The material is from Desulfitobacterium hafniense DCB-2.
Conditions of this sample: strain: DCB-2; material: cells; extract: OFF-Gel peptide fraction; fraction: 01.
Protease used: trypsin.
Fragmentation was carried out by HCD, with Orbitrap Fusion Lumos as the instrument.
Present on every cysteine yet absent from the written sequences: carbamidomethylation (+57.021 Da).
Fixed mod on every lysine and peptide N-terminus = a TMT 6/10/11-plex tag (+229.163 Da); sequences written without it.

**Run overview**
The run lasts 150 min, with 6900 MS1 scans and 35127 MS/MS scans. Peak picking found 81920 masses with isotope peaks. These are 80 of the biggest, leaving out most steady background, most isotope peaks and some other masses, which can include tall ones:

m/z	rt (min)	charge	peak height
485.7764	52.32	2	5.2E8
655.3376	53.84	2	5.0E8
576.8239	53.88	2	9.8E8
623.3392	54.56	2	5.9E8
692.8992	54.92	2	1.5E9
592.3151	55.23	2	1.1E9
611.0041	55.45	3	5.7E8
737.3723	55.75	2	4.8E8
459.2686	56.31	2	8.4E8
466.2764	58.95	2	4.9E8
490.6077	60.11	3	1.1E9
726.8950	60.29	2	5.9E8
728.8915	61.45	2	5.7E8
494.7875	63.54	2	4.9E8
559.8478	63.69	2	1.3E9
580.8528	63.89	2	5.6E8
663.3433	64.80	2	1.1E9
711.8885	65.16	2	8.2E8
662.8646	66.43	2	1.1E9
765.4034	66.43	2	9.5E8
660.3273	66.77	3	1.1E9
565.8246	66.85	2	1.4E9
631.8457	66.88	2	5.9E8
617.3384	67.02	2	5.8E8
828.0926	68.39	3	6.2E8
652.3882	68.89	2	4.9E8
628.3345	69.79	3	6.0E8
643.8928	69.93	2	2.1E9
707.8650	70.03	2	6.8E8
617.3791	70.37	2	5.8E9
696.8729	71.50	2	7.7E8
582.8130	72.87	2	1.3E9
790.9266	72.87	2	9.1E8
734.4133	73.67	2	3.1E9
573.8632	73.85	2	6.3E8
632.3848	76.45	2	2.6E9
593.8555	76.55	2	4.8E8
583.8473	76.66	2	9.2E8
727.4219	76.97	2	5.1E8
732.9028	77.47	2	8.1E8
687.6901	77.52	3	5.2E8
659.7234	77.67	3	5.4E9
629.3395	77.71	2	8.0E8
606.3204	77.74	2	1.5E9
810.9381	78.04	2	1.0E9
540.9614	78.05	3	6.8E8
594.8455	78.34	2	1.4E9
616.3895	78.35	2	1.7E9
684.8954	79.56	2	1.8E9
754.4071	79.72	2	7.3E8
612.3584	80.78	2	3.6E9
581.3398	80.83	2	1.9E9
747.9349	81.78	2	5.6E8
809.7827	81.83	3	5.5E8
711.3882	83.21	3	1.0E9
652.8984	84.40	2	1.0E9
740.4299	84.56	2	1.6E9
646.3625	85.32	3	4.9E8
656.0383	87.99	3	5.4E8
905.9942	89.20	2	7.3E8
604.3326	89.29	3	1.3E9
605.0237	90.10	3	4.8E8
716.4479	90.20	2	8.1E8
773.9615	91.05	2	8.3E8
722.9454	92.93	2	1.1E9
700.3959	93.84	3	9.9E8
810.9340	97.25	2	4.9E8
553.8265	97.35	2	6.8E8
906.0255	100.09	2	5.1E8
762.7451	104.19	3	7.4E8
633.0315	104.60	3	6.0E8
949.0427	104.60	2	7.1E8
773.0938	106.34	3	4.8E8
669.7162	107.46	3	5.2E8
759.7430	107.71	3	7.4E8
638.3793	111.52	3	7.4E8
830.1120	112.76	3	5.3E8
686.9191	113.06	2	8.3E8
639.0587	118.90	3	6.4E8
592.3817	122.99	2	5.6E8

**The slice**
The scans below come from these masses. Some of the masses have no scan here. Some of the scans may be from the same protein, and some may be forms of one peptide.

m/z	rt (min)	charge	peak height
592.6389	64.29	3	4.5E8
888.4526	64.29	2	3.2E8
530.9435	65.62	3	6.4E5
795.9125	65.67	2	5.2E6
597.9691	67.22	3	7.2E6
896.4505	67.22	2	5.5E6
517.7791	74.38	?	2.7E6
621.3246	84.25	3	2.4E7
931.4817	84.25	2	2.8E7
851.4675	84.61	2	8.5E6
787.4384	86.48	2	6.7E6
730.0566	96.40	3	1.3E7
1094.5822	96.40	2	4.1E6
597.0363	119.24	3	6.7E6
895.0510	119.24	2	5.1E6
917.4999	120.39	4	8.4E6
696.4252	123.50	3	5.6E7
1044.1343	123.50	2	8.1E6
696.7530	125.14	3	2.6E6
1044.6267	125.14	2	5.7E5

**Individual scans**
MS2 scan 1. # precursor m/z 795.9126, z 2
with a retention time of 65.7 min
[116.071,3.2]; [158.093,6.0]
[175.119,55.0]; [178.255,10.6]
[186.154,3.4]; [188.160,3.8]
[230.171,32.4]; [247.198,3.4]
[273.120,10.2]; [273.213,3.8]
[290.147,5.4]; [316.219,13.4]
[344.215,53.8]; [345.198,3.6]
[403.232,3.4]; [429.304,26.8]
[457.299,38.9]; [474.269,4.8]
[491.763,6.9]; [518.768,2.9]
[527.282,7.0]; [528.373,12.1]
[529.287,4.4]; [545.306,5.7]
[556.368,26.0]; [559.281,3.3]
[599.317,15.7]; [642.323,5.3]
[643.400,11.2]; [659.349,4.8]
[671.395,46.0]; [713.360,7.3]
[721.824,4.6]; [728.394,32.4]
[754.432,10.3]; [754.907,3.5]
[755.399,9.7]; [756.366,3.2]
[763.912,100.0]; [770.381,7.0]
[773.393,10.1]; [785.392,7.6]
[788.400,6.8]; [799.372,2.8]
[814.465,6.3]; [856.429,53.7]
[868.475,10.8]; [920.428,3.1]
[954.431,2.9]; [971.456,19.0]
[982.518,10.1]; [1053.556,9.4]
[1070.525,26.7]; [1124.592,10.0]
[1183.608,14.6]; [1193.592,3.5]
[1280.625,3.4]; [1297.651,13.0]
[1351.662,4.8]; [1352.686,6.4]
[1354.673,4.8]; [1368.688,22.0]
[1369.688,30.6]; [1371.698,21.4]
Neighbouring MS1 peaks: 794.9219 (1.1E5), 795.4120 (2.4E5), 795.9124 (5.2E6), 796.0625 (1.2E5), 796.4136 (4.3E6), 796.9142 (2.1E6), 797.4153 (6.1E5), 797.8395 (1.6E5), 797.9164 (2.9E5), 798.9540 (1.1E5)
Peptide call: NIVDM[Oxidation]NNAAIDR
Reliability: 99%
Source protein: Pyruvate:ferredoxin oxidoreductase (Dhaf_0054, B8FY18)
Interpreted peaks: [(158.093, "y1-NH3"), (175.119, "y1"), (230.171, "cleaved tag"), (273.120, "y2-NH3"), (290.147, "y2"), (316.219, "a1"), (344.215, "b1"), (403.232, "y3"), (429.304, "a2"), (457.299, "b2"), (474.269, "y4"), (528.373, "a3"), (545.306, "y5"), (556.368, "b3"), (642.323, "y6-NH3"), (643.400, "a4"), (659.349, "y6"), (671.395, "b4"), (754.432, "b5-CH4SO"), (756.366, "y7-NH3"), (763.912, "precursor-CH4SO++"), (773.393, "y7"), (856.429, "y8-CH4SO"), (868.475, "b6-CH4SO"), (920.428, "y8"), (971.456, "y9-CH4SO"), (982.518, "b7-CH4SO"), (1053.556, "b8-CH4SO"), (1070.525, "y10-CH4SO"), (1124.592, "b9-CH4SO"), (1183.608, "y11-CH4SO")]

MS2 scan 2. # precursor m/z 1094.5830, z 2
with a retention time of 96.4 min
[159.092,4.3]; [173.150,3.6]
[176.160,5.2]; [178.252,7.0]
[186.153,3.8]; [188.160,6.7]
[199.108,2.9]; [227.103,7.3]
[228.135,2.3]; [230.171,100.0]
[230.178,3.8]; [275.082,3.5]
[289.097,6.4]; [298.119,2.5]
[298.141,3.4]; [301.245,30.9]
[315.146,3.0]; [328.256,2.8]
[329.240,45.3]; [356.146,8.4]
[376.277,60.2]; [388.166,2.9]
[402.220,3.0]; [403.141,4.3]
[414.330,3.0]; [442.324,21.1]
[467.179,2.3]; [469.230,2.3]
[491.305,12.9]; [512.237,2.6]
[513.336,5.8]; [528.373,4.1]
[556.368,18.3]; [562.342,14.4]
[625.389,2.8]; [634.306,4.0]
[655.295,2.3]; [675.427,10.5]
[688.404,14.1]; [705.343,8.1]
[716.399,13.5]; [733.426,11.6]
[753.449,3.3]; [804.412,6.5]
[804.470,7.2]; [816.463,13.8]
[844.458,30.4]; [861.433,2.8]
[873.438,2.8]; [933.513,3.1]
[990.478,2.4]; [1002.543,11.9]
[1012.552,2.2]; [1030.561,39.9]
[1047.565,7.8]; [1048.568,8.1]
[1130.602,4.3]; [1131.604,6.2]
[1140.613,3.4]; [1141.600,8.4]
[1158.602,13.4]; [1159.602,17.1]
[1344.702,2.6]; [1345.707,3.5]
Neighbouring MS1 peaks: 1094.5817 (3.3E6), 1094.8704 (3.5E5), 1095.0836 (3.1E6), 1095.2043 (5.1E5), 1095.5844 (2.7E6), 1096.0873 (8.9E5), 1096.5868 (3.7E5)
Peptide call: VLNCQWQPEELADK
Reliability: 99%
Source protein: Pyruvate:ferredoxin oxidoreductase (Dhaf_0054, B8FY18)
Interpreted peaks: [(159.092, "Imm-W"), (199.108, "internal PE-CO"), (227.103, "internal PE"), (228.135, "internal LN"), (230.171, "cleaved tag"), (275.082, "internal NC"), (289.097, "internal CQ"), (301.245, "a1"), (315.146, "internal QW"), (329.240, "b1"), (356.146, "internal PEE"), (376.277, "y1"), (388.166, "internal LNC"), (403.141, "internal NCQ"), (414.330, "a2"), (442.324, "b2"), (469.230, "internal PEEL"), (491.305, "y2"), (528.373, "a3"), (556.368, "b3"), (562.342, "y3"), (655.295, "internal PEELAD"), (675.427, "y4"), (688.404, "a4"), (716.399, "b4"), (804.470, "y5"), (816.463, "a5"), (844.458, "b5"), (933.513, "y6"), (1012.552, "y7-H2O"), (1030.561, "y7"), (1130.602, "a7"), (1140.613, "y8-H2O"), (1141.600, "y8-NH3"), (1158.602, "b7"), (1159.602, "b7 iso1"), (1344.702, "y9"), (1345.707, "y9 iso1")]

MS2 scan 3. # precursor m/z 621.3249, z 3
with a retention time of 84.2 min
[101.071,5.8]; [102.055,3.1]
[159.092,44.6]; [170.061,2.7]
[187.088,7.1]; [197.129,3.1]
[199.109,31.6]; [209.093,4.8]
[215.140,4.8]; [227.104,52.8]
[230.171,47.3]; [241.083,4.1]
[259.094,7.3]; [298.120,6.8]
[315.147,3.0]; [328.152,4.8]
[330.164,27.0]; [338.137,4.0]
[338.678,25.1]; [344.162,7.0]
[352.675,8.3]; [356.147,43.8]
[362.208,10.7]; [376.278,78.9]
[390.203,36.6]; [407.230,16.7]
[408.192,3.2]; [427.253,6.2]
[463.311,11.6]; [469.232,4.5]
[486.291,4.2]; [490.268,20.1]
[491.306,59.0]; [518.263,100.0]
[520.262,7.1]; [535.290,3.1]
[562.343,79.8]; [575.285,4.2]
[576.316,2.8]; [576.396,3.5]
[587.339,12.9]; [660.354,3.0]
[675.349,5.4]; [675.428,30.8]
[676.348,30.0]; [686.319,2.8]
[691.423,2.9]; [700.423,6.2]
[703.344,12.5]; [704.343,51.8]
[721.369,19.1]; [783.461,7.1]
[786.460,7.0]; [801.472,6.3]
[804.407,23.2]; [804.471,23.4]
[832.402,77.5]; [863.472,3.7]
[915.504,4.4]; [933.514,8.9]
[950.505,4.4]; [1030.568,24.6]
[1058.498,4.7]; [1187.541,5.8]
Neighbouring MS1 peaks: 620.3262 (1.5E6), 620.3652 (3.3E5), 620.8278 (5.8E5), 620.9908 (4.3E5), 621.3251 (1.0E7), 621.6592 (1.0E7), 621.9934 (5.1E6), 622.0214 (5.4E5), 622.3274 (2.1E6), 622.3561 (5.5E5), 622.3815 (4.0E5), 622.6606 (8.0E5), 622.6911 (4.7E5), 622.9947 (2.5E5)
Relative to scan 2, the neutral mass is about 326.20 Da lighter. Recurring here: scan 2's y1, y2, y3, y4, y5, y6 and y7. Shifted by that mass: scan 2's b4 to 390.203 (b1 here), b5 to 518.263 (b2 here), b7 to 832.402 (b4 here).
Peptide call: CQWQPEELADK
Reliability: 99%
Source protein: Pyruvate:ferredoxin oxidoreductase (Dhaf_0054, B8FY18)
Interpreted peaks: [(101.071, "Imm-Q"), (102.055, "Imm-E"), (159.092, "Imm-W"), (199.109, "internal PE-CO"), (209.093, "internal PE-H2O"), (227.104, "internal PE"), (230.171, "cleaved tag"), (241.083, "internal EE-H2O"), (259.094, "internal EE"), (315.147, "internal QW"), (338.137, "internal PEE-H2O"), (356.147, "internal PEE"), (362.208, "a1"), (376.278, "y1"), (390.203, "b1"), (469.232, "internal PEEL"), (490.268, "a2"), (491.306, "y2"), (518.263, "b2"), (562.343, "y3"), (675.428, "y4"), (676.348, "a3"), (704.343, "b3"), (786.460, "y5-H2O"), (804.407, "a4"), (804.471, "y5"), (832.402, "b4"), (915.504, "y6-H2O"), (933.514, "y6"), (1030.568, "y7"), (1058.498, "b6"), (1187.541, "b7")]

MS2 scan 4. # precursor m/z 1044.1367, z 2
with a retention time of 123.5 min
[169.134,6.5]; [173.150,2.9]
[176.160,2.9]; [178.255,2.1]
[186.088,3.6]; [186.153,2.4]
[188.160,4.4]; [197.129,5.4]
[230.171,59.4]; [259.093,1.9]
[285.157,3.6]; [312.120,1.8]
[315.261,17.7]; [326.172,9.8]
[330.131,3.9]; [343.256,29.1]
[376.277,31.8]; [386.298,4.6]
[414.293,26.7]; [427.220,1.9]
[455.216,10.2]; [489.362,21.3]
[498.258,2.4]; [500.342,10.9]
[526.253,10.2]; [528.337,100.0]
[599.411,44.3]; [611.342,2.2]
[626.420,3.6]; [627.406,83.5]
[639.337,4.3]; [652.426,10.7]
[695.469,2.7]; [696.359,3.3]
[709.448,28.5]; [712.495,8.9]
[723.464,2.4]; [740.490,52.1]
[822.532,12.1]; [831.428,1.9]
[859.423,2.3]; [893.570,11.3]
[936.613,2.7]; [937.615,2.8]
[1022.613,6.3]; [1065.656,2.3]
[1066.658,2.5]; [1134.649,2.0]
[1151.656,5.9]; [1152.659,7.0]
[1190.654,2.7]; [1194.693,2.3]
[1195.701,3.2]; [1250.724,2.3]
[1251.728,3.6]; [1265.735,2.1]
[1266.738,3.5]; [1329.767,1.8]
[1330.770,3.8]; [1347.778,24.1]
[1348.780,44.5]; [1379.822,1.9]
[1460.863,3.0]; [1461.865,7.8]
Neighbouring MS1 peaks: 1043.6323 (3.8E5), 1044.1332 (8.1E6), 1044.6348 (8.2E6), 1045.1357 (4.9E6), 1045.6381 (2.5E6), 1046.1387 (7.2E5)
Peptide call: LANVIPVEEALGYLK
Reliability: 99%
Source protein: Pyruvate:ferredoxin oxidoreductase (Dhaf_0054, B8FY18)
Interpreted peaks: [(169.134, "internal PV-CO"), (186.088, "internal AN"), (197.129, "internal PV"), (230.171, "cleaved tag"), (259.093, "internal EE"), (285.157, "internal ANV"), (312.120, "internal EEA-H2O"), (315.261, "a1"), (326.172, "internal PVE"), (330.131, "internal EEA"), (343.256, "b1"), (376.277, "y1"), (386.298, "a2"), (414.293, "b2"), (455.216, "internal PVEE"), (489.362, "y2"), (500.342, "a3"), (526.253, "internal PVEEA"), (528.337, "b3"), (599.411, "a4"), (627.406, "b4"), (639.337, "internal PVEEAL"), (652.426, "y3"), (709.448, "y4"), (712.495, "a5"), (723.464, "b5-NH3"), (740.490, "b5"), (822.532, "y5"), (893.570, "y6"), (936.613, "b7"), (937.615, "b7 iso1"), (1022.613, "y7"), (1065.656, "b8"), (1066.658, "b8 iso1"), (1151.656, "y8"), (1152.659, "y8 iso1"), (1194.693, "b9"), (1195.701, "b9 iso1"), (1250.724, "y9"), (1251.728, "y9 iso1"), (1265.735, "b10"), (1329.767, "y10-H2O"), (1347.778, "y10"), (1460.863, "y11")]

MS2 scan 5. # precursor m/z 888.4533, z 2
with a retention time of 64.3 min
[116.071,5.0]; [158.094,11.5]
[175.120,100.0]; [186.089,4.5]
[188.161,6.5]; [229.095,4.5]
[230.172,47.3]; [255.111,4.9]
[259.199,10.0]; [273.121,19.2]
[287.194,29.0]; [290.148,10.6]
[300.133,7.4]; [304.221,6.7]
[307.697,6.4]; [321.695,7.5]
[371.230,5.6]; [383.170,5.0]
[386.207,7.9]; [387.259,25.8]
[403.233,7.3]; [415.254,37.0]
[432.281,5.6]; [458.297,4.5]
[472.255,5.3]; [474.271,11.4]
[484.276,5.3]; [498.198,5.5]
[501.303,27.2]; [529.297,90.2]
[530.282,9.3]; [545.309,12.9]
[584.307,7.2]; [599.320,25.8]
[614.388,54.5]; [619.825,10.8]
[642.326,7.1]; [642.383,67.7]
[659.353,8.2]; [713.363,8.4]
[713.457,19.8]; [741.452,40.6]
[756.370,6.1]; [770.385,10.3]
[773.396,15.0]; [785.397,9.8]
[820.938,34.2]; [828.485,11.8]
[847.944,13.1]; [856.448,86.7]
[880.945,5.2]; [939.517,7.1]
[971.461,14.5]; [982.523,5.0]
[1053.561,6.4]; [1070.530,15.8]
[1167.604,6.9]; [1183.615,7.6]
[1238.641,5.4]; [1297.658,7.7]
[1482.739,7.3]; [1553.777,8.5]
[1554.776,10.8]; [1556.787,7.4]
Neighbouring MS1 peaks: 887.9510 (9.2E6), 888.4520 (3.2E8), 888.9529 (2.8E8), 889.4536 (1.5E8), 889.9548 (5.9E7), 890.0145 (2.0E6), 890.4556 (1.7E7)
Compared with scan 1, this peptide measures about 185.08 Da heavier. Shared peaks include scan 1's y1, y2, y3, y4, y5, y6 and y7. Moved by the same mass: that scan's b1 to 529.297 (b3 here), b2 to 642.383 (b4 here), b3 to 741.452 (b5 here).
Peptide call: GQNIVDM[Oxidation]NNAAIDR
Reliability: 98%
Source protein: Pyruvate:ferredoxin oxidoreductase (Dhaf_0054, B8FY18)
Interpreted peaks: [(158.094, "y1-NH3"), (175.120, "y1"), (186.089, "internal NA"), (229.095, "internal NN"), (230.172, "cleaved tag"), (259.199, "a1"), (273.121, "y2-NH3"), (287.194, "b1"), (290.148, "y2"), (300.133, "internal NNA"), (386.207, "y3-NH3"), (387.259, "a2"), (403.233, "y3"), (415.254, "b2"), (474.271, "y4"), (501.303, "a3"), (529.297, "b3"), (545.309, "y5"), (614.388, "a4"), (642.326, "y6-NH3"), (642.383, "b4"), (659.353, "y6"), (713.457, "a5"), (741.452, "b5"), (756.370, "y7-NH3"), (773.396, "y7"), (939.517, "b7-CH4SO"), (971.461, "y9-CH4SO"), (1053.561, "b8-CH4SO"), (1070.530, "y10-CH4SO"), (1167.604, "b9-CH4SO"), (1183.615, "y11-CH4SO"), (1238.641, "b10-CH4SO"), (1297.658, "y12-CH4SO")]

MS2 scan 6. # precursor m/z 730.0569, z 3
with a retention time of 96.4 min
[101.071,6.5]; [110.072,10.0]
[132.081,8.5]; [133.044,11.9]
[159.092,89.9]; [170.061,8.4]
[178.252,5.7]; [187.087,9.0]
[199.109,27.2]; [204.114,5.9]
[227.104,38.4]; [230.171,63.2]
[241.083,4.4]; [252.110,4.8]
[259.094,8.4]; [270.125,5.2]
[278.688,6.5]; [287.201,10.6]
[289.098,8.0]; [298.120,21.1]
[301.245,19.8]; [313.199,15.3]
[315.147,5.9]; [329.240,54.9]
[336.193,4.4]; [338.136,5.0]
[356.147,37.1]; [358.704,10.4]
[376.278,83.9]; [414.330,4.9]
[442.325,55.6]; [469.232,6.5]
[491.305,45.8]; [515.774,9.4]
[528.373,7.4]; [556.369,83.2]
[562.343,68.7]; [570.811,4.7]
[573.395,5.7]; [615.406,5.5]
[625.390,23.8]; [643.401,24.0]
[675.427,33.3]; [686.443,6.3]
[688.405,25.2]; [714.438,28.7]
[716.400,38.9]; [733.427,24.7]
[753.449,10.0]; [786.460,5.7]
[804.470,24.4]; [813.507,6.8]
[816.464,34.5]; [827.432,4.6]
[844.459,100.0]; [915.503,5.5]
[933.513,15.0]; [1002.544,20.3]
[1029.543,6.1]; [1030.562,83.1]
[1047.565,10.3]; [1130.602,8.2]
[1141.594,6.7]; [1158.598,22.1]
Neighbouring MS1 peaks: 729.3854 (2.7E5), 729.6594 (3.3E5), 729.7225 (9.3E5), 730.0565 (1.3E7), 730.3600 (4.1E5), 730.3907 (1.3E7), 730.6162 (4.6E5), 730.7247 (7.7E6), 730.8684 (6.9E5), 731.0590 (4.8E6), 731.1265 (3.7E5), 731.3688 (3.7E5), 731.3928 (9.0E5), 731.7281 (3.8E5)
The same neutral mass as scan 2, in a different charge state and at about the same time. Shared peaks include that scan's b7, y1, y2, y3, y4, y5, y6 and y7.
Peptide call: VLNCQWQPEELADK
Reliability: 99%
Source protein: Pyruvate:ferredoxin oxidoreductase (Dhaf_0054, B8FY18)
Interpreted peaks: [(101.071, "Imm-Q"), (133.044, "Imm-C(cam)"), (159.092, "Imm-W"), (199.109, "internal PE-CO"), (227.104, "internal PE"), (230.171, "cleaved tag"), (241.083, "internal EE-H2O"), (259.094, "internal EE"), (289.098, "internal CQ"), (301.245, "a1"), (315.147, "internal QW"), (329.240, "b1"), (338.136, "internal PEE-H2O"), (356.147, "internal PEE"), (376.278, "y1"), (414.330, "a2"), (442.325, "b2"), (469.232, "internal PEEL"), (491.305, "y2"), (528.373, "a3"), (556.369, "b3"), (562.343, "y3"), (570.811, "y8-H2O++"), (675.427, "y4"), (688.405, "a4"), (716.400, "b4"), (786.460, "y5-H2O"), (804.470, "y5"), (816.464, "a5"), (827.432, "b5-NH3"), (844.459, "b5"), (915.503, "y6-H2O"), (933.513, "y6"), (1030.562, "y7"), (1130.602, "a7"), (1141.594, "y8-NH3"), (1158.598, "b7")]

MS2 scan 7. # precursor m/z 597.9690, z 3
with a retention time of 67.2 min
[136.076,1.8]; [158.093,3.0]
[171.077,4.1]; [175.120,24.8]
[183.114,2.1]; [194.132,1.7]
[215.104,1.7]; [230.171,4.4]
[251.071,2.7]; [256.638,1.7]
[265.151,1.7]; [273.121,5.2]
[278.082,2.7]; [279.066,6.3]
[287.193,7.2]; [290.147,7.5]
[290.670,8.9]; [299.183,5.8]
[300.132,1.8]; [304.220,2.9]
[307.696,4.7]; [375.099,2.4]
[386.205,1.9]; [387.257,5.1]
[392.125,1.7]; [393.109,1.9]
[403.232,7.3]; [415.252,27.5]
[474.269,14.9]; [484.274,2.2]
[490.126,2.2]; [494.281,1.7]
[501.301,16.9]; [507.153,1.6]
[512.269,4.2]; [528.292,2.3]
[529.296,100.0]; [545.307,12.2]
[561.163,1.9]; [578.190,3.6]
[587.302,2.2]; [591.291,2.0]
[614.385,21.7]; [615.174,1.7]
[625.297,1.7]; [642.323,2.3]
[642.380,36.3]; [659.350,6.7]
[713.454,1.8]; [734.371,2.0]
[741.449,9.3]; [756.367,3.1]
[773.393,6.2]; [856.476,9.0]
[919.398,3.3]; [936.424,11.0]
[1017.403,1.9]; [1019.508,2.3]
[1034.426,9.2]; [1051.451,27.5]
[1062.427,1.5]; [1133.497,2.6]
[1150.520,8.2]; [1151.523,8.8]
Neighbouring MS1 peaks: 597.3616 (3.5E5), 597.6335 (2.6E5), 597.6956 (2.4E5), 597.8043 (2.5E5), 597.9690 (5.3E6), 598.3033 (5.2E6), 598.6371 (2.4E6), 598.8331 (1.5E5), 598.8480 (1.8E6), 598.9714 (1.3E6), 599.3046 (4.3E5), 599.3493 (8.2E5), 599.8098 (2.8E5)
Against scan 5, the neutral mass is about 15.99 Da heavier. Recurring here: that scan's b5, y1, y2, y3, y4, y5, y6 and y7.
Peptide call: GQNIVDM[Dioxidation]NNAAIDR
Reliability: 90%
Source protein: Pyruvate:ferredoxin oxidoreductase (Dhaf_0054, B8FY18)
Interpreted peaks: [(158.093, "y1-NH3"), (175.120, "y1"), (215.104, "internal VD"), (230.171, "cleaved tag"), (251.071, "internal DM[Dioxidation]-CO"), (273.121, "y2-NH3"), (278.082, "internal M[Dioxidation]N"), (279.066, "internal DM[Dioxidation]"), (287.193, "b1"), (290.147, "y2"), (300.132, "internal NNA"), (386.205, "y3-NH3"), (387.257, "a2"), (392.125, "internal M[Dioxidation]NN"), (393.109, "internal DM[Dioxidation]N"), (403.232, "y3"), (415.252, "b2"), (474.269, "y4"), (501.301, "a3"), (507.153, "internal DM[Dioxidation]NN"), (512.269, "b3-NH3"), (529.296, "b3"), (545.307, "y5"), (614.385, "a4"), (642.323, "y6-NH3"), (642.380, "b4"), (659.350, "y6"), (713.454, "a5"), (741.449, "b5"), (756.367, "y7-NH3"), (773.393, "y7"), (856.476, "b6"), (919.398, "y8-NH3"), (936.424, "y8"), (1019.508, "b7"), (1034.426, "y9-NH3"), (1051.451, "y9"), (1133.497, "y10-NH3"), (1150.520, "y10"), (1151.523, "y10 iso1")]

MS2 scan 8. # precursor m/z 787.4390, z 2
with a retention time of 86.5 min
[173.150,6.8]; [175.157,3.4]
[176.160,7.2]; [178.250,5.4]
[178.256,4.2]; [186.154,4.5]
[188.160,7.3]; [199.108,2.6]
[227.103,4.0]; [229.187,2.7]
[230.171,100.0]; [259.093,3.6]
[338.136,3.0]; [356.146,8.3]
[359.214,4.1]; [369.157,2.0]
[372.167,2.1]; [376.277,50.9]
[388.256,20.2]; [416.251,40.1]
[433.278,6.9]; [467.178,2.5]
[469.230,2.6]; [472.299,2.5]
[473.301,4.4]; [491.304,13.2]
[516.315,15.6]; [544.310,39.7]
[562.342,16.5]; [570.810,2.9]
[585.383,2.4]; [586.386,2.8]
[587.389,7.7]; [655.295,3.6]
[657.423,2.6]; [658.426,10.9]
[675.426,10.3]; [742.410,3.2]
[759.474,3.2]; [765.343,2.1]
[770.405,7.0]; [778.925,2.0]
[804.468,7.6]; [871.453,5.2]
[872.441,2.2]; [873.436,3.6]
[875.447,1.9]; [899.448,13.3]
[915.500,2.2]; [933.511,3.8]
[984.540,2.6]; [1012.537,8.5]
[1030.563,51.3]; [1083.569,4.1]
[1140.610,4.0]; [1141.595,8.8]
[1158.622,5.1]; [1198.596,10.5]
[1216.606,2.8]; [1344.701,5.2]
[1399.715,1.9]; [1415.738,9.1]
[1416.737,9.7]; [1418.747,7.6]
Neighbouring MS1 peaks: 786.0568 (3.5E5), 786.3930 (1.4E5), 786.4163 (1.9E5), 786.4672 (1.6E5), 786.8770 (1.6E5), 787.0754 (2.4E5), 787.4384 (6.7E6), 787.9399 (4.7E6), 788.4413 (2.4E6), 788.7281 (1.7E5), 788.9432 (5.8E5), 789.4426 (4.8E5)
Relative to scan 3, this peptide measures about 288.09 Da lighter. The peaks in common include scan 3's y1, y2, y3, y4, y5, y6 and y7. Moved by the same mass: that scan's b3 to 416.251 (b1 here), b4 to 544.310 (b2 here), b6 to 770.405 (b4 here), b7 to 899.448 (b5 here).
Peptide call: WQPEELADK
Reliability: 99%
Source protein: Pyruvate:ferredoxin oxidoreductase (Dhaf_0054, B8FY18)
Interpreted peaks: [(199.108, "internal PE-CO"), (227.103, "internal PE"), (230.171, "cleaved tag"), (259.093, "internal EE"), (338.136, "internal PEE-H2O"), (356.146, "internal PEE"), (376.277, "y1"), (388.256, "a1"), (416.251, "b1"), (469.230, "internal PEEL"), (491.304, "y2"), (516.315, "a2"), (544.310, "b2"), (562.342, "y3"), (570.810, "y8-H2O++"), (655.295, "internal PEELAD"), (675.426, "y4"), (742.410, "a4"), (770.405, "b4"), (778.925, "precursor-NH3++"), (804.468, "y5"), (871.453, "a5"), (899.448, "b5"), (915.500, "y6-H2O"), (933.511, "y6"), (984.540, "a6"), (1012.537, "b6"), (1030.563, "y7"), (1083.569, "b7"), (1140.610, "y8-H2O"), (1141.595, "y8-NH3"), (1158.622, "y8"), (1198.596, "b8")]

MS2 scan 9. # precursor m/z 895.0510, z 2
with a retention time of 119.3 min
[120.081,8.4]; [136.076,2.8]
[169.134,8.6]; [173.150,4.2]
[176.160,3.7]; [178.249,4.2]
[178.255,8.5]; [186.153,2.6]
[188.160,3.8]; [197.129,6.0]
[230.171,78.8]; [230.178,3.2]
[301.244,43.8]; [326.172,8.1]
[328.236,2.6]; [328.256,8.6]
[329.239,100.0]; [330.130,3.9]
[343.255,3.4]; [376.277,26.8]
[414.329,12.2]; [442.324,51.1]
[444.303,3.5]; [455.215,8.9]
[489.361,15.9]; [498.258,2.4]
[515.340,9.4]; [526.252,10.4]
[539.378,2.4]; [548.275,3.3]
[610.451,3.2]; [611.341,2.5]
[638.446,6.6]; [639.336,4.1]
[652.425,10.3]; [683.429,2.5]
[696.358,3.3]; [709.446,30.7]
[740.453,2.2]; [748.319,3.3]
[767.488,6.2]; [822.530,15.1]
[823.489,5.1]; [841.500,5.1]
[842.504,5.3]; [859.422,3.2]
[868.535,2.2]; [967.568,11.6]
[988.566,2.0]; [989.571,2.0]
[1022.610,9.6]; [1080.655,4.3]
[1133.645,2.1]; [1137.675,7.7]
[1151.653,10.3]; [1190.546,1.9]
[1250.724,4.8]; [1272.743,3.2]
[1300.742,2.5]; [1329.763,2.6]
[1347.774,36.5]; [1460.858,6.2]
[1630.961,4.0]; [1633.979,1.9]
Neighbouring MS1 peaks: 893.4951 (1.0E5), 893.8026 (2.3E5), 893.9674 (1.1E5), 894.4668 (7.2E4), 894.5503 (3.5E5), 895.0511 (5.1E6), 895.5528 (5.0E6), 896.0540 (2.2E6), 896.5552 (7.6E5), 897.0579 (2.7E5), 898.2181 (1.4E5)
Relative to scan 4, this peptide measures about 298.17 Da lighter. Recurring here: that scan's y3, y4, y5, y7, y8, y9, y10 and y11. Shifted by that mass: scan 4's b4 to 329.239 (b1 here), b5 to 442.324 (b2 here), b7 to 638.446 (b4 here), b8 to 767.488 (b5 here), b10 to 967.568 (b7 here).
Peptide call: VIPVEEALGYLK
Reliability: 99%
Source protein: Pyruvate:ferredoxin oxidoreductase (Dhaf_0054, B8FY18)
Interpreted peaks: [(136.076, "Imm-Y"), (169.134, "internal PV-CO"), (197.129, "internal PV"), (230.171, "cleaved tag"), (301.244, "a1"), (326.172, "internal PVE"), (329.239, "b1"), (330.130, "internal EEA"), (376.277, "y1"), (414.329, "a2"), (442.324, "b2"), (455.215, "internal PVEE"), (489.361, "y2"), (526.252, "internal PVEEA"), (539.378, "b3"), (610.451, "a4"), (638.446, "b4"), (639.336, "internal PVEEAL"), (652.425, "y3"), (709.446, "y4"), (767.488, "b5"), (822.530, "y5"), (967.568, "b7"), (1022.610, "y7"), (1080.655, "b8"), (1133.645, "y8-H2O"), (1137.675, "b9"), (1151.653, "y8"), (1250.724, "y9"), (1272.743, "a10"), (1300.742, "b10"), (1329.763, "y10-H2O"), (1347.774, "y10"), (1460.858, "y11")]

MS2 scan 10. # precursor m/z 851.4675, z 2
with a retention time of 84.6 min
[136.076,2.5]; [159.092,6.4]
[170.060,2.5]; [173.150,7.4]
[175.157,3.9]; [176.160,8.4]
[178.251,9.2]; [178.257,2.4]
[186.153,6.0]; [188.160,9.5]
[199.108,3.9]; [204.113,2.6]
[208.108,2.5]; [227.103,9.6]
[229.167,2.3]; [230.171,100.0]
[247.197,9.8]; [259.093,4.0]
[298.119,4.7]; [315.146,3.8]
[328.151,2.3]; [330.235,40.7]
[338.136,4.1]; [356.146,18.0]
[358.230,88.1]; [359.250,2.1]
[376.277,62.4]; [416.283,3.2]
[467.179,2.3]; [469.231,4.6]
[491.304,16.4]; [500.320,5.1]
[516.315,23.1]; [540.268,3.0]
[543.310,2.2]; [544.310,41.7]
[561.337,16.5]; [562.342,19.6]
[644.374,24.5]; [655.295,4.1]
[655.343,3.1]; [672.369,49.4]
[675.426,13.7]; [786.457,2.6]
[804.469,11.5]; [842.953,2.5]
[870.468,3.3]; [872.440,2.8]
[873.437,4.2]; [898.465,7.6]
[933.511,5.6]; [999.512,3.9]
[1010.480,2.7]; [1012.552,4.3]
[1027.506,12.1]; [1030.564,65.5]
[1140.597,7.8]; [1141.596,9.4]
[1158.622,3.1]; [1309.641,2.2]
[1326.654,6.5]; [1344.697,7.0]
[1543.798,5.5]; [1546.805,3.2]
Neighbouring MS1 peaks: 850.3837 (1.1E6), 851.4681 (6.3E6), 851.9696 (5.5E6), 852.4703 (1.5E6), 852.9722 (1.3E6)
Compared with scan 8, this peptide measures about 128.06 Da heavier. Recurring here: scan 8's y1, y2, y3, y4, y5, y6, y7 and y8. Shifted by that mass: that scan's b1 to 544.310 (b2 here), b2 to 672.369 (b3 here), b4 to 898.465 (b5 here), b5 to 1027.506 (b6 here), b6 to 1140.597 (b7 here).
Peptide call: QWQPEELADK
Reliability: 99%
Source protein: Pyruvate:ferredoxin oxidoreductase (Dhaf_0054, B8FY18)
Interpreted peaks: [(159.092, "Imm-W"), (199.108, "internal PE-CO"), (227.103, "internal PE"), (230.171, "cleaved tag"), (259.093, "internal EE"), (315.146, "internal WQ"), (330.235, "a1"), (338.136, "internal PEE-H2O"), (356.146, "internal PEE"), (358.230, "b1"), (359.250, "y1-NH3"), (376.277, "y1"), (469.231, "internal PEEL"), (491.304, "y2"), (516.315, "a2"), (540.268, "internal PEELA"), (544.310, "b2"), (562.342, "y3"), (644.374, "a3"), (655.295, "internal PEELAD"), (655.343, "b3-NH3"), (672.369, "b3"), (675.426, "y4"), (786.457, "y5-H2O"), (804.469, "y5"), (842.953, "precursor-NH3++"), (870.468, "a5"), (898.465, "b5"), (933.511, "y6"), (999.512, "a6"), (1010.480, "b6-NH3"), (1012.552, "y7-H2O"), (1027.506, "b6"), (1030.564, "y7"), (1140.597, "b7"), (1141.596, "y8-NH3"), (1158.622, "y8"), (1309.641, "b9-NH3"), (1326.654, "b9"), (1344.697, "y9")]

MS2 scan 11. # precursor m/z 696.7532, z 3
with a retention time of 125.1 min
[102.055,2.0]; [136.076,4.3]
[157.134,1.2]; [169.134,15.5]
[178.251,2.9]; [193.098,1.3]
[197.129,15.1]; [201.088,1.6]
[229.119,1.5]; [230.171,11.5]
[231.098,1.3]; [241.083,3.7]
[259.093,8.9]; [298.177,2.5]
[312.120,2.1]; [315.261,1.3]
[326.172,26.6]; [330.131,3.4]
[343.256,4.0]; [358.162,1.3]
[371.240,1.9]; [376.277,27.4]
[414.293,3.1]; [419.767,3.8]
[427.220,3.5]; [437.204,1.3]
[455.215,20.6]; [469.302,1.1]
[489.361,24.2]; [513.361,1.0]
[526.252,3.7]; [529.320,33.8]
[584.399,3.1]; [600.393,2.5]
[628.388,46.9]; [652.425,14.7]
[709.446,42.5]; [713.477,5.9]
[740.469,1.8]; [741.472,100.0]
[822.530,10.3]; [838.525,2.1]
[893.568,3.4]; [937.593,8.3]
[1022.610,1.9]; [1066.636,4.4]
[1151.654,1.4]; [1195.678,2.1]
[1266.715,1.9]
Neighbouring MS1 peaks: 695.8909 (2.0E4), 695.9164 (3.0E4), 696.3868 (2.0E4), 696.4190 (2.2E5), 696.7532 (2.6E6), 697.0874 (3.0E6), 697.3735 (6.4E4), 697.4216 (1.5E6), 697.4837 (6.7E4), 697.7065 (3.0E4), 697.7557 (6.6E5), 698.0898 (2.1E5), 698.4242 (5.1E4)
Against scan 4, the neutral mass is about 0.98 Da heavier. Shared peaks include that scan's y1, y2, y3, y4, y5, y6, y7 and y8. Moved by the same mass: that scan's b3 to 529.320, b4 to 628.388, b5 to 741.472, b7 to 937.593, b8 to 1066.636.
Peptide call: LAN[Deamidated]VIPVEEALGYLK
Reliability: 99%
Source protein: Pyruvate:ferredoxin oxidoreductase (Dhaf_0054, B8FY18)
Interpreted peaks: [(102.055, "Imm-E"), (136.076, "Imm-Y"), (169.134, "internal PV-CO"), (197.129, "internal PV"), (201.088, "internal EA"), (229.119, "internal VE"), (230.171, "cleaved tag"), (231.098, "internal EE-CO"), (241.083, "internal EE-H2O"), (259.093, "internal EE"), (312.120, "internal EEA-H2O"), (315.261, "a1"), (326.172, "internal PVE"), (330.131, "internal EEA"), (343.256, "b1"), (358.162, "internal VEE"), (376.277, "y1"), (414.293, "b2"), (455.215, "internal PVEE"), (489.361, "y2"), (526.252, "internal PVEEA"), (529.320, "b3"), (600.393, "a4"), (628.388, "b4"), (652.425, "y3"), (709.446, "y4"), (713.477, "a5"), (741.472, "b5"), (822.530, "y5"), (838.525, "b6"), (893.568, "y6"), (937.593, "b7"), (1022.610, "y7"), (1066.636, "b8"), (1151.654, "y8"), (1195.678, "b9"), (1266.715, "b10")]

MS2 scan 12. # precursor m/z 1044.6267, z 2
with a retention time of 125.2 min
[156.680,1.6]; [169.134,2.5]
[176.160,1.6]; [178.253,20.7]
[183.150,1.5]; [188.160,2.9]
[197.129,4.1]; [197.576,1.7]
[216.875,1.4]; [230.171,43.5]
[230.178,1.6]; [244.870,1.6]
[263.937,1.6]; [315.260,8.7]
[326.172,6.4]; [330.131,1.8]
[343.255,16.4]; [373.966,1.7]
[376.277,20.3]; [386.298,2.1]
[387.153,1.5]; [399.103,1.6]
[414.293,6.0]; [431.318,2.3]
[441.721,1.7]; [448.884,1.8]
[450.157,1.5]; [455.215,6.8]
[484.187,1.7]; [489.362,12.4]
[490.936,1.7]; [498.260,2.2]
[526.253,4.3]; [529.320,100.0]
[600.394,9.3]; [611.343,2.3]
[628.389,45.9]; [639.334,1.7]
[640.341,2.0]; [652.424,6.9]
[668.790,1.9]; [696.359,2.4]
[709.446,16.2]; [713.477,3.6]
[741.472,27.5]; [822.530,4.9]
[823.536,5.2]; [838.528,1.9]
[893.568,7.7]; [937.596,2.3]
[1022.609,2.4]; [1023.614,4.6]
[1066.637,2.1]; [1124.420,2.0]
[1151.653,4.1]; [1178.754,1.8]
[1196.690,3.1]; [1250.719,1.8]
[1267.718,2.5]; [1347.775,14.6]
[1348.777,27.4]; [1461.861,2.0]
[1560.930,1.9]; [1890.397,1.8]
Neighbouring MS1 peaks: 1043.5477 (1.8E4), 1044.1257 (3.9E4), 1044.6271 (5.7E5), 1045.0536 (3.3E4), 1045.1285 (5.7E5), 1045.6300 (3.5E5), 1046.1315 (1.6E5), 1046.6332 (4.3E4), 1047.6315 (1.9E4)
Same neutral mass as scan 11, in a different charge state and at about the same time. Recurring here: scan 11's y1, y2, y3, y4, y5, y6, y7 and y8.
Peptide call: LAN[Deamidated]VIPVEEALGYLK
Reliability: 99%
Source protein: Pyruvate:ferredoxin oxidoreductase (Dhaf_0054, B8FY18)
Interpreted peaks: [(169.134, "internal PV-CO"), (197.129, "internal PV"), (230.171, "cleaved tag"), (315.260, "a1"), (326.172, "internal PVE"), (330.131, "internal EEA"), (343.255, "b1"), (376.277, "y1"), (386.298, "a2"), (414.293, "b2"), (455.215, "internal PVEE"), (489.362, "y2"), (526.253, "internal PVEEA"), (529.320, "b3"), (600.394, "a4"), (628.389, "b4"), (639.334, "internal PVEEAL"), (652.424, "y3"), (709.446, "y4"), (713.477, "a5"), (741.472, "b5"), (822.530, "y5"), (823.536, "y5 iso1"), (838.528, "b6"), (893.568, "y6"), (937.596, "b7"), (1022.609, "y7"), (1066.637, "b8"), (1151.653, "y8"), (1250.719, "y9"), (1347.775, "y10")]

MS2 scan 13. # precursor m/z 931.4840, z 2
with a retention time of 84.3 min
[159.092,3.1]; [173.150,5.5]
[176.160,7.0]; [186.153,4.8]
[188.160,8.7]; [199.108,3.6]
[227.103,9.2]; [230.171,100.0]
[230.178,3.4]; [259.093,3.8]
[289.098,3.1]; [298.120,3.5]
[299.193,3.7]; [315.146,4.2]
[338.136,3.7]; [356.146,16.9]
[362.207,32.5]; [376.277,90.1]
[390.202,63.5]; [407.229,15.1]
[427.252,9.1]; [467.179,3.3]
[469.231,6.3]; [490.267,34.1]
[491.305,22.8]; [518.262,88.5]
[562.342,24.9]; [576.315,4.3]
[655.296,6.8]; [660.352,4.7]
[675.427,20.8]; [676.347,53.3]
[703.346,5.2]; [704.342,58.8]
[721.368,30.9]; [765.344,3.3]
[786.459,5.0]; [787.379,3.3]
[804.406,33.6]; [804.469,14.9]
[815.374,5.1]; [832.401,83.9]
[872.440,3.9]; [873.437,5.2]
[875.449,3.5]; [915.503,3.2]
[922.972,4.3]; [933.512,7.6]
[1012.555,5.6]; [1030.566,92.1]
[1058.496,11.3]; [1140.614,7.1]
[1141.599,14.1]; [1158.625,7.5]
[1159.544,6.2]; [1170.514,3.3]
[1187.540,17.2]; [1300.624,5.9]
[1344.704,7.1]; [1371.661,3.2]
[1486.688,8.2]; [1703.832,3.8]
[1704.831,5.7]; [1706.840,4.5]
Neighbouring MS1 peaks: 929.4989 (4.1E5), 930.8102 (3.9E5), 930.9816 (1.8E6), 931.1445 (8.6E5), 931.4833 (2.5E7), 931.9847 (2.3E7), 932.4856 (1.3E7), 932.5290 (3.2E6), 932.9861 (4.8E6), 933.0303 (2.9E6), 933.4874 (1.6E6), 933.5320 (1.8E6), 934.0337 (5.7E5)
Same neutral mass as scan 3, in a different charge state and at about the same time. Shared peaks include scan 3's b7, y1, y2, y3, y4, y5, y6 and y7.
Peptide call: CQWQPEELADK
Reliability: 99%
Source protein: Pyruvate:ferredoxin oxidoreductase (Dhaf_0054, B8FY18)
Interpreted peaks: [(159.092, "Imm-W"), (199.108, "internal PE-CO"), (227.103, "internal PE"), (230.171, "cleaved tag"), (259.093, "internal EE"), (315.146, "internal QW"), (338.136, "internal PEE-H2O"), (356.146, "internal PEE"), (362.207, "a1"), (376.277, "y1"), (390.202, "b1"), (469.231, "internal PEEL"), (490.267, "a2"), (491.305, "y2"), (518.262, "b2"), (562.342, "y3"), (655.296, "internal PEELAD"), (675.427, "y4"), (676.347, "a3"), (704.342, "b3"), (786.459, "y5-H2O"), (804.406, "a4"), (804.469, "y5"), (815.374, "b4-NH3"), (832.401, "b4"), (915.503, "y6-H2O"), (922.972, "precursor-NH3++"), (933.512, "y6"), (1012.555, "y7-H2O"), (1030.566, "y7"), (1058.496, "b6"), (1140.614, "y8-H2O"), (1141.599, "y8-NH3"), (1158.625, "y8"), (1159.544, "a7"), (1170.514, "b7-NH3"), (1187.540, "b7"), (1300.624, "b8"), (1344.704, "y9"), (1371.661, "b9"), (1486.688, "b10")]

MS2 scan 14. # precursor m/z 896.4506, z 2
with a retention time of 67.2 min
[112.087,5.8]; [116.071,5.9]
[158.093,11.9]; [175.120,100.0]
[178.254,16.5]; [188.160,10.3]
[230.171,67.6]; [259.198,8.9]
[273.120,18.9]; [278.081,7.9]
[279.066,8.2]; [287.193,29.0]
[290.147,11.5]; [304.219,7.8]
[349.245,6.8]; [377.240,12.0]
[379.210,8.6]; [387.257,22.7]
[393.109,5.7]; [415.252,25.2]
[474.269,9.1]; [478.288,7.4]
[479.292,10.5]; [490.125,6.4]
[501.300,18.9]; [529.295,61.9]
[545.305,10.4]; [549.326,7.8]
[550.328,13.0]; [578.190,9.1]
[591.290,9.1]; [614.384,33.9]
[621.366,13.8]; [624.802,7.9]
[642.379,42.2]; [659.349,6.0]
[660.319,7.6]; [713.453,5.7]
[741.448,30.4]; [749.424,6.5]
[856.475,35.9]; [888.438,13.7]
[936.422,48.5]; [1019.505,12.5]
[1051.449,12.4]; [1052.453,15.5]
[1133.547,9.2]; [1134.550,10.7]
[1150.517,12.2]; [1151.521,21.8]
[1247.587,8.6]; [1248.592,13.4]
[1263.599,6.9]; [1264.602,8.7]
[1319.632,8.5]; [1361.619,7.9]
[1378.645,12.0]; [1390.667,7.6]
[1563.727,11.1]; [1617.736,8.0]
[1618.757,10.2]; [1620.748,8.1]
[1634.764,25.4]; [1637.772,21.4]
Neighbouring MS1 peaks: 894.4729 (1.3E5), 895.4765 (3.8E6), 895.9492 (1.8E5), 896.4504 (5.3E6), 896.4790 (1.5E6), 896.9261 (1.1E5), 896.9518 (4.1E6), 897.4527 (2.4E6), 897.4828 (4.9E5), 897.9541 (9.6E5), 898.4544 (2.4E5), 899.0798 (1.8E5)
Same neutral mass as scan 7, in a different charge state and at about the same time. The peaks in common include scan 7's y1, y2, y4, y5, y6, y8, y9 and y10.
Peptide call: GQNIVDM[Dioxidation]NNAAIDR
Reliability: 90%
Source protein: Pyruvate:ferredoxin oxidoreductase (Dhaf_0054, B8FY18)
Interpreted peaks: [(112.087, "Imm-R-NH3"), (158.093, "y1-NH3"), (175.120, "y1"), (230.171, "cleaved tag"), (259.198, "a1"), (273.120, "y2-NH3"), (278.081, "internal M[Dioxidation]N"), (279.066, "internal DM[Dioxidation]"), (287.193, "b1"), (290.147, "y2"), (387.257, "a2"), (393.109, "internal DM[Dioxidation]N"), (415.252, "b2"), (474.269, "y4"), (501.300, "a3"), (529.295, "b3"), (545.305, "y5"), (614.384, "a4"), (642.379, "b4"), (659.349, "y6"), (713.453, "a5"), (741.448, "b5"), (856.475, "b6"), (936.422, "y8"), (1019.505, "b7"), (1051.449, "y9"), (1052.453, "y9 iso1"), (1133.547, "b8"), (1134.550, "b8 iso1"), (1150.517, "y10"), (1247.587, "b9"), (1263.599, "y11"), (1264.602, "y11 iso1")]

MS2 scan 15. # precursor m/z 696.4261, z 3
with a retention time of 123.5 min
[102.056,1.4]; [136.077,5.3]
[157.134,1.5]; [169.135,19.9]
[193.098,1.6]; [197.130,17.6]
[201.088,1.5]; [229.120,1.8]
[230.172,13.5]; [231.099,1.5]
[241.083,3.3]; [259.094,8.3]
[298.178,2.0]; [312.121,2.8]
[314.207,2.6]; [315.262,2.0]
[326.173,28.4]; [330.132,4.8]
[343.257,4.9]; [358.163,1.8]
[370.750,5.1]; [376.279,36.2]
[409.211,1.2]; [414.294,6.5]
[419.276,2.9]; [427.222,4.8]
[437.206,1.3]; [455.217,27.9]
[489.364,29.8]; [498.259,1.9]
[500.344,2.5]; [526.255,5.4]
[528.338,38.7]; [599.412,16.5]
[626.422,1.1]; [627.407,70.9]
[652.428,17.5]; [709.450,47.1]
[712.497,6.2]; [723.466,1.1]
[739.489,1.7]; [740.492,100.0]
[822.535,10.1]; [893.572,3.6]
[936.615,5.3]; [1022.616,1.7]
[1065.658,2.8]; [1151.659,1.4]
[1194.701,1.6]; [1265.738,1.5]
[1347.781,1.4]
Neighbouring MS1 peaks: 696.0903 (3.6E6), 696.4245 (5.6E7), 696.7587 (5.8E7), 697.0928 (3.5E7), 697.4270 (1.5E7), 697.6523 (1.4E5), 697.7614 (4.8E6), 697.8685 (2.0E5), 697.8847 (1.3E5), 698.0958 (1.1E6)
Same neutral mass as scan 4, at another charge and at about the same time. Recurring here: that scan's y2, y3, y4, y5, y6, y7, y8 and y10.
Peptide call: LANVIPVEEALGYLK
Reliability: 99%
Source protein: Pyruvate:ferredoxin oxidoreductase (Dhaf_0054, B8FY18)
Interpreted peaks: [(102.056, "Imm-E"), (136.077, "Imm-Y"), (169.135, "internal PV-CO"), (197.130, "internal PV"), (201.088, "internal EA"), (229.120, "internal VE"), (230.172, "cleaved tag"), (231.099, "internal EE-CO"), (241.083, "internal EE-H2O"), (259.094, "internal EE"), (312.121, "internal EEA-H2O"), (315.262, "a1"), (326.173, "internal PVE"), (330.132, "internal EEA"), (343.257, "b1"), (358.163, "internal VEE"), (376.279, "y1"), (414.294, "b2"), (455.217, "internal PVEE"), (489.364, "y2"), (500.344, "a3"), (526.255, "internal PVEEA"), (528.338, "b3"), (599.412, "a4"), (627.407, "b4"), (652.428, "y3"), (709.450, "y4"), (712.497, "a5"), (723.466, "b5-NH3"), (740.492, "b5"), (822.535, "y5"), (893.572, "y6"), (936.615, "b7"), (1022.616, "y7"), (1065.658, "b8"), (1151.659, "y8"), (1194.701, "b9"), (1265.738, "b10"), (1347.781, "y10")]

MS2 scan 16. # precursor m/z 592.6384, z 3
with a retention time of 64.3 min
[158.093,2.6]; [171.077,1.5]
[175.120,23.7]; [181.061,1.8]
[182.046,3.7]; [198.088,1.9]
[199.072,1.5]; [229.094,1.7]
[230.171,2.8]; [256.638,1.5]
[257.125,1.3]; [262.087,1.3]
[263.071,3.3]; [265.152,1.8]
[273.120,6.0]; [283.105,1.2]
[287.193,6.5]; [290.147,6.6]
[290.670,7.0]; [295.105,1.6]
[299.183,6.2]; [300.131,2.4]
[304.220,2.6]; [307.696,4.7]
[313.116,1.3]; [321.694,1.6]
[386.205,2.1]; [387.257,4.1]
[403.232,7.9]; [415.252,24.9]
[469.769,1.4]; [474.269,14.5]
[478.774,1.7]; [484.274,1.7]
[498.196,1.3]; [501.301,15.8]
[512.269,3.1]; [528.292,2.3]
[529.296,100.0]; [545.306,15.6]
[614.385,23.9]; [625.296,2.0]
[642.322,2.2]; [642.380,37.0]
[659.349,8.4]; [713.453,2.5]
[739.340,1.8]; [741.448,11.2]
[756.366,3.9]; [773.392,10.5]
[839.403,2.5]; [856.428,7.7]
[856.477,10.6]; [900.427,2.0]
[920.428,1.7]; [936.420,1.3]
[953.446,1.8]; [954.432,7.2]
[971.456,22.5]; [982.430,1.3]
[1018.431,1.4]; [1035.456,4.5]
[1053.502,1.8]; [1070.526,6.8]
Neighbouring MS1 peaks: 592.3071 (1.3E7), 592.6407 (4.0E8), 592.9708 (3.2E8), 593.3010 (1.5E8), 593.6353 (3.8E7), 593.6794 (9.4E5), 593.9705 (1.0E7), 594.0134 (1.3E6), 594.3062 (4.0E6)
Same neutral mass as scan 5, in a different charge state and at about the same time. Recurring here: scan 5's b5, y1, y2, y3, y4, y5, y6 and y7.
Peptide call: GQNIVDM[Oxidation]NNAAIDR
Reliability: 99%
Source protein: Pyruvate:ferredoxin oxidoreductase (Dhaf_0054, B8FY18)
Interpreted peaks: [(158.093, "y1-NH3"), (175.120, "y1"), (229.094, "internal NN"), (230.171, "cleaved tag"), (257.125, "internal NAA"), (262.087, "internal M[Oxidation]N"), (263.071, "internal DM[Oxidation]"), (273.120, "y2-NH3"), (287.193, "b1"), (290.147, "y2"), (300.131, "internal NNA"), (386.205, "y3-NH3"), (387.257, "a2"), (403.232, "y3"), (415.252, "b2"), (474.269, "y4"), (501.301, "a3"), (512.269, "b3-NH3"), (529.296, "b3"), (545.306, "y5"), (614.385, "a4"), (642.322, "y6-NH3"), (642.380, "b4"), (659.349, "y6"), (713.453, "a5"), (741.448, "b5"), (756.366, "y7-NH3"), (773.392, "y7"), (856.428, "y8-CH4SO"), (856.477, "b6"), (920.428, "y8"), (971.456, "y9-CH4SO"), (1018.431, "y9-NH3"), (1035.456, "y9"), (1070.526, "y10-CH4SO")]

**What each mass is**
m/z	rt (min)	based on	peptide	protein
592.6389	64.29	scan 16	GQNIVDM[Oxidation]NNAAIDR	Pyruvate:ferredoxin oxidoreductase (B8FY18)
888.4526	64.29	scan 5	GQNIVDM[Oxidation]NNAAIDR	Pyruvate:ferredoxin oxidoreductase (B8FY18)
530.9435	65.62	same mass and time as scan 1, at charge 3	NIVDM[Oxidation]NNAAIDR	Pyruvate:ferredoxin oxidoreductase (B8FY18)
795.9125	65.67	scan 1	NIVDM[Oxidation]NNAAIDR	Pyruvate:ferredoxin oxidoreductase (B8FY18)
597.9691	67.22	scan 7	GQNIVDM[Dioxidation]NNAAIDR	Pyruvate:ferredoxin oxidoreductase (B8FY18)
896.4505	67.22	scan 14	GQNIVDM[Dioxidation]NNAAIDR	Pyruvate:ferredoxin oxidoreductase (B8FY18)
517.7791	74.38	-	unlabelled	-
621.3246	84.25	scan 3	CQWQPEELADK	Pyruvate:ferredoxin oxidoreductase (B8FY18)
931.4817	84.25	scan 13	CQWQPEELADK	Pyruvate:ferredoxin oxidoreductase (B8FY18)
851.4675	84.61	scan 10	QWQPEELADK	Pyruvate:ferredoxin oxidoreductase (B8FY18)
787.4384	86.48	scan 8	WQPEELADK	Pyruvate:ferredoxin oxidoreductase (B8FY18)
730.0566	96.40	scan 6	VLNCQWQPEELADK	Pyruvate:ferredoxin oxidoreductase (B8FY18)
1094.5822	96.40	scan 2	VLNCQWQPEELADK	Pyruvate:ferredoxin oxidoreductase (B8FY18)
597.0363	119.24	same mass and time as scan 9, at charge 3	VIPVEEALGYLK	Pyruvate:ferredoxin oxidoreductase (B8FY18)
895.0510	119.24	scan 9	VIPVEEALGYLK	Pyruvate:ferredoxin oxidoreductase (B8FY18)
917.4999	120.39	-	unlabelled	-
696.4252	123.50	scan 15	LANVIPVEEALGYLK	Pyruvate:ferredoxin oxidoreductase (B8FY18)
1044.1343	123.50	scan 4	LANVIPVEEALGYLK	Pyruvate:ferredoxin oxidoreductase (B8FY18)
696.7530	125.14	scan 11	LAN[Deamidated]VIPVEEALGYLK	Pyruvate:ferredoxin oxidoreductase (B8FY18)
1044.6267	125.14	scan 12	LAN[Deamidated]VIPVEEALGYLK	Pyruvate:ferredoxin oxidoreductase (B8FY18)

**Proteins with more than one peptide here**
- Scans 1, 2, 3, 4, 5, 6, 7, 8, 9, 10, 11, 12, 13, 14, 15 and 16: 8 peptides of Pyruvate:ferredoxin oxidoreductase (Dhaf_0054, B8FY18). These scans cover residues 509-522, 567-581 and 592-605 of its 1176 residues.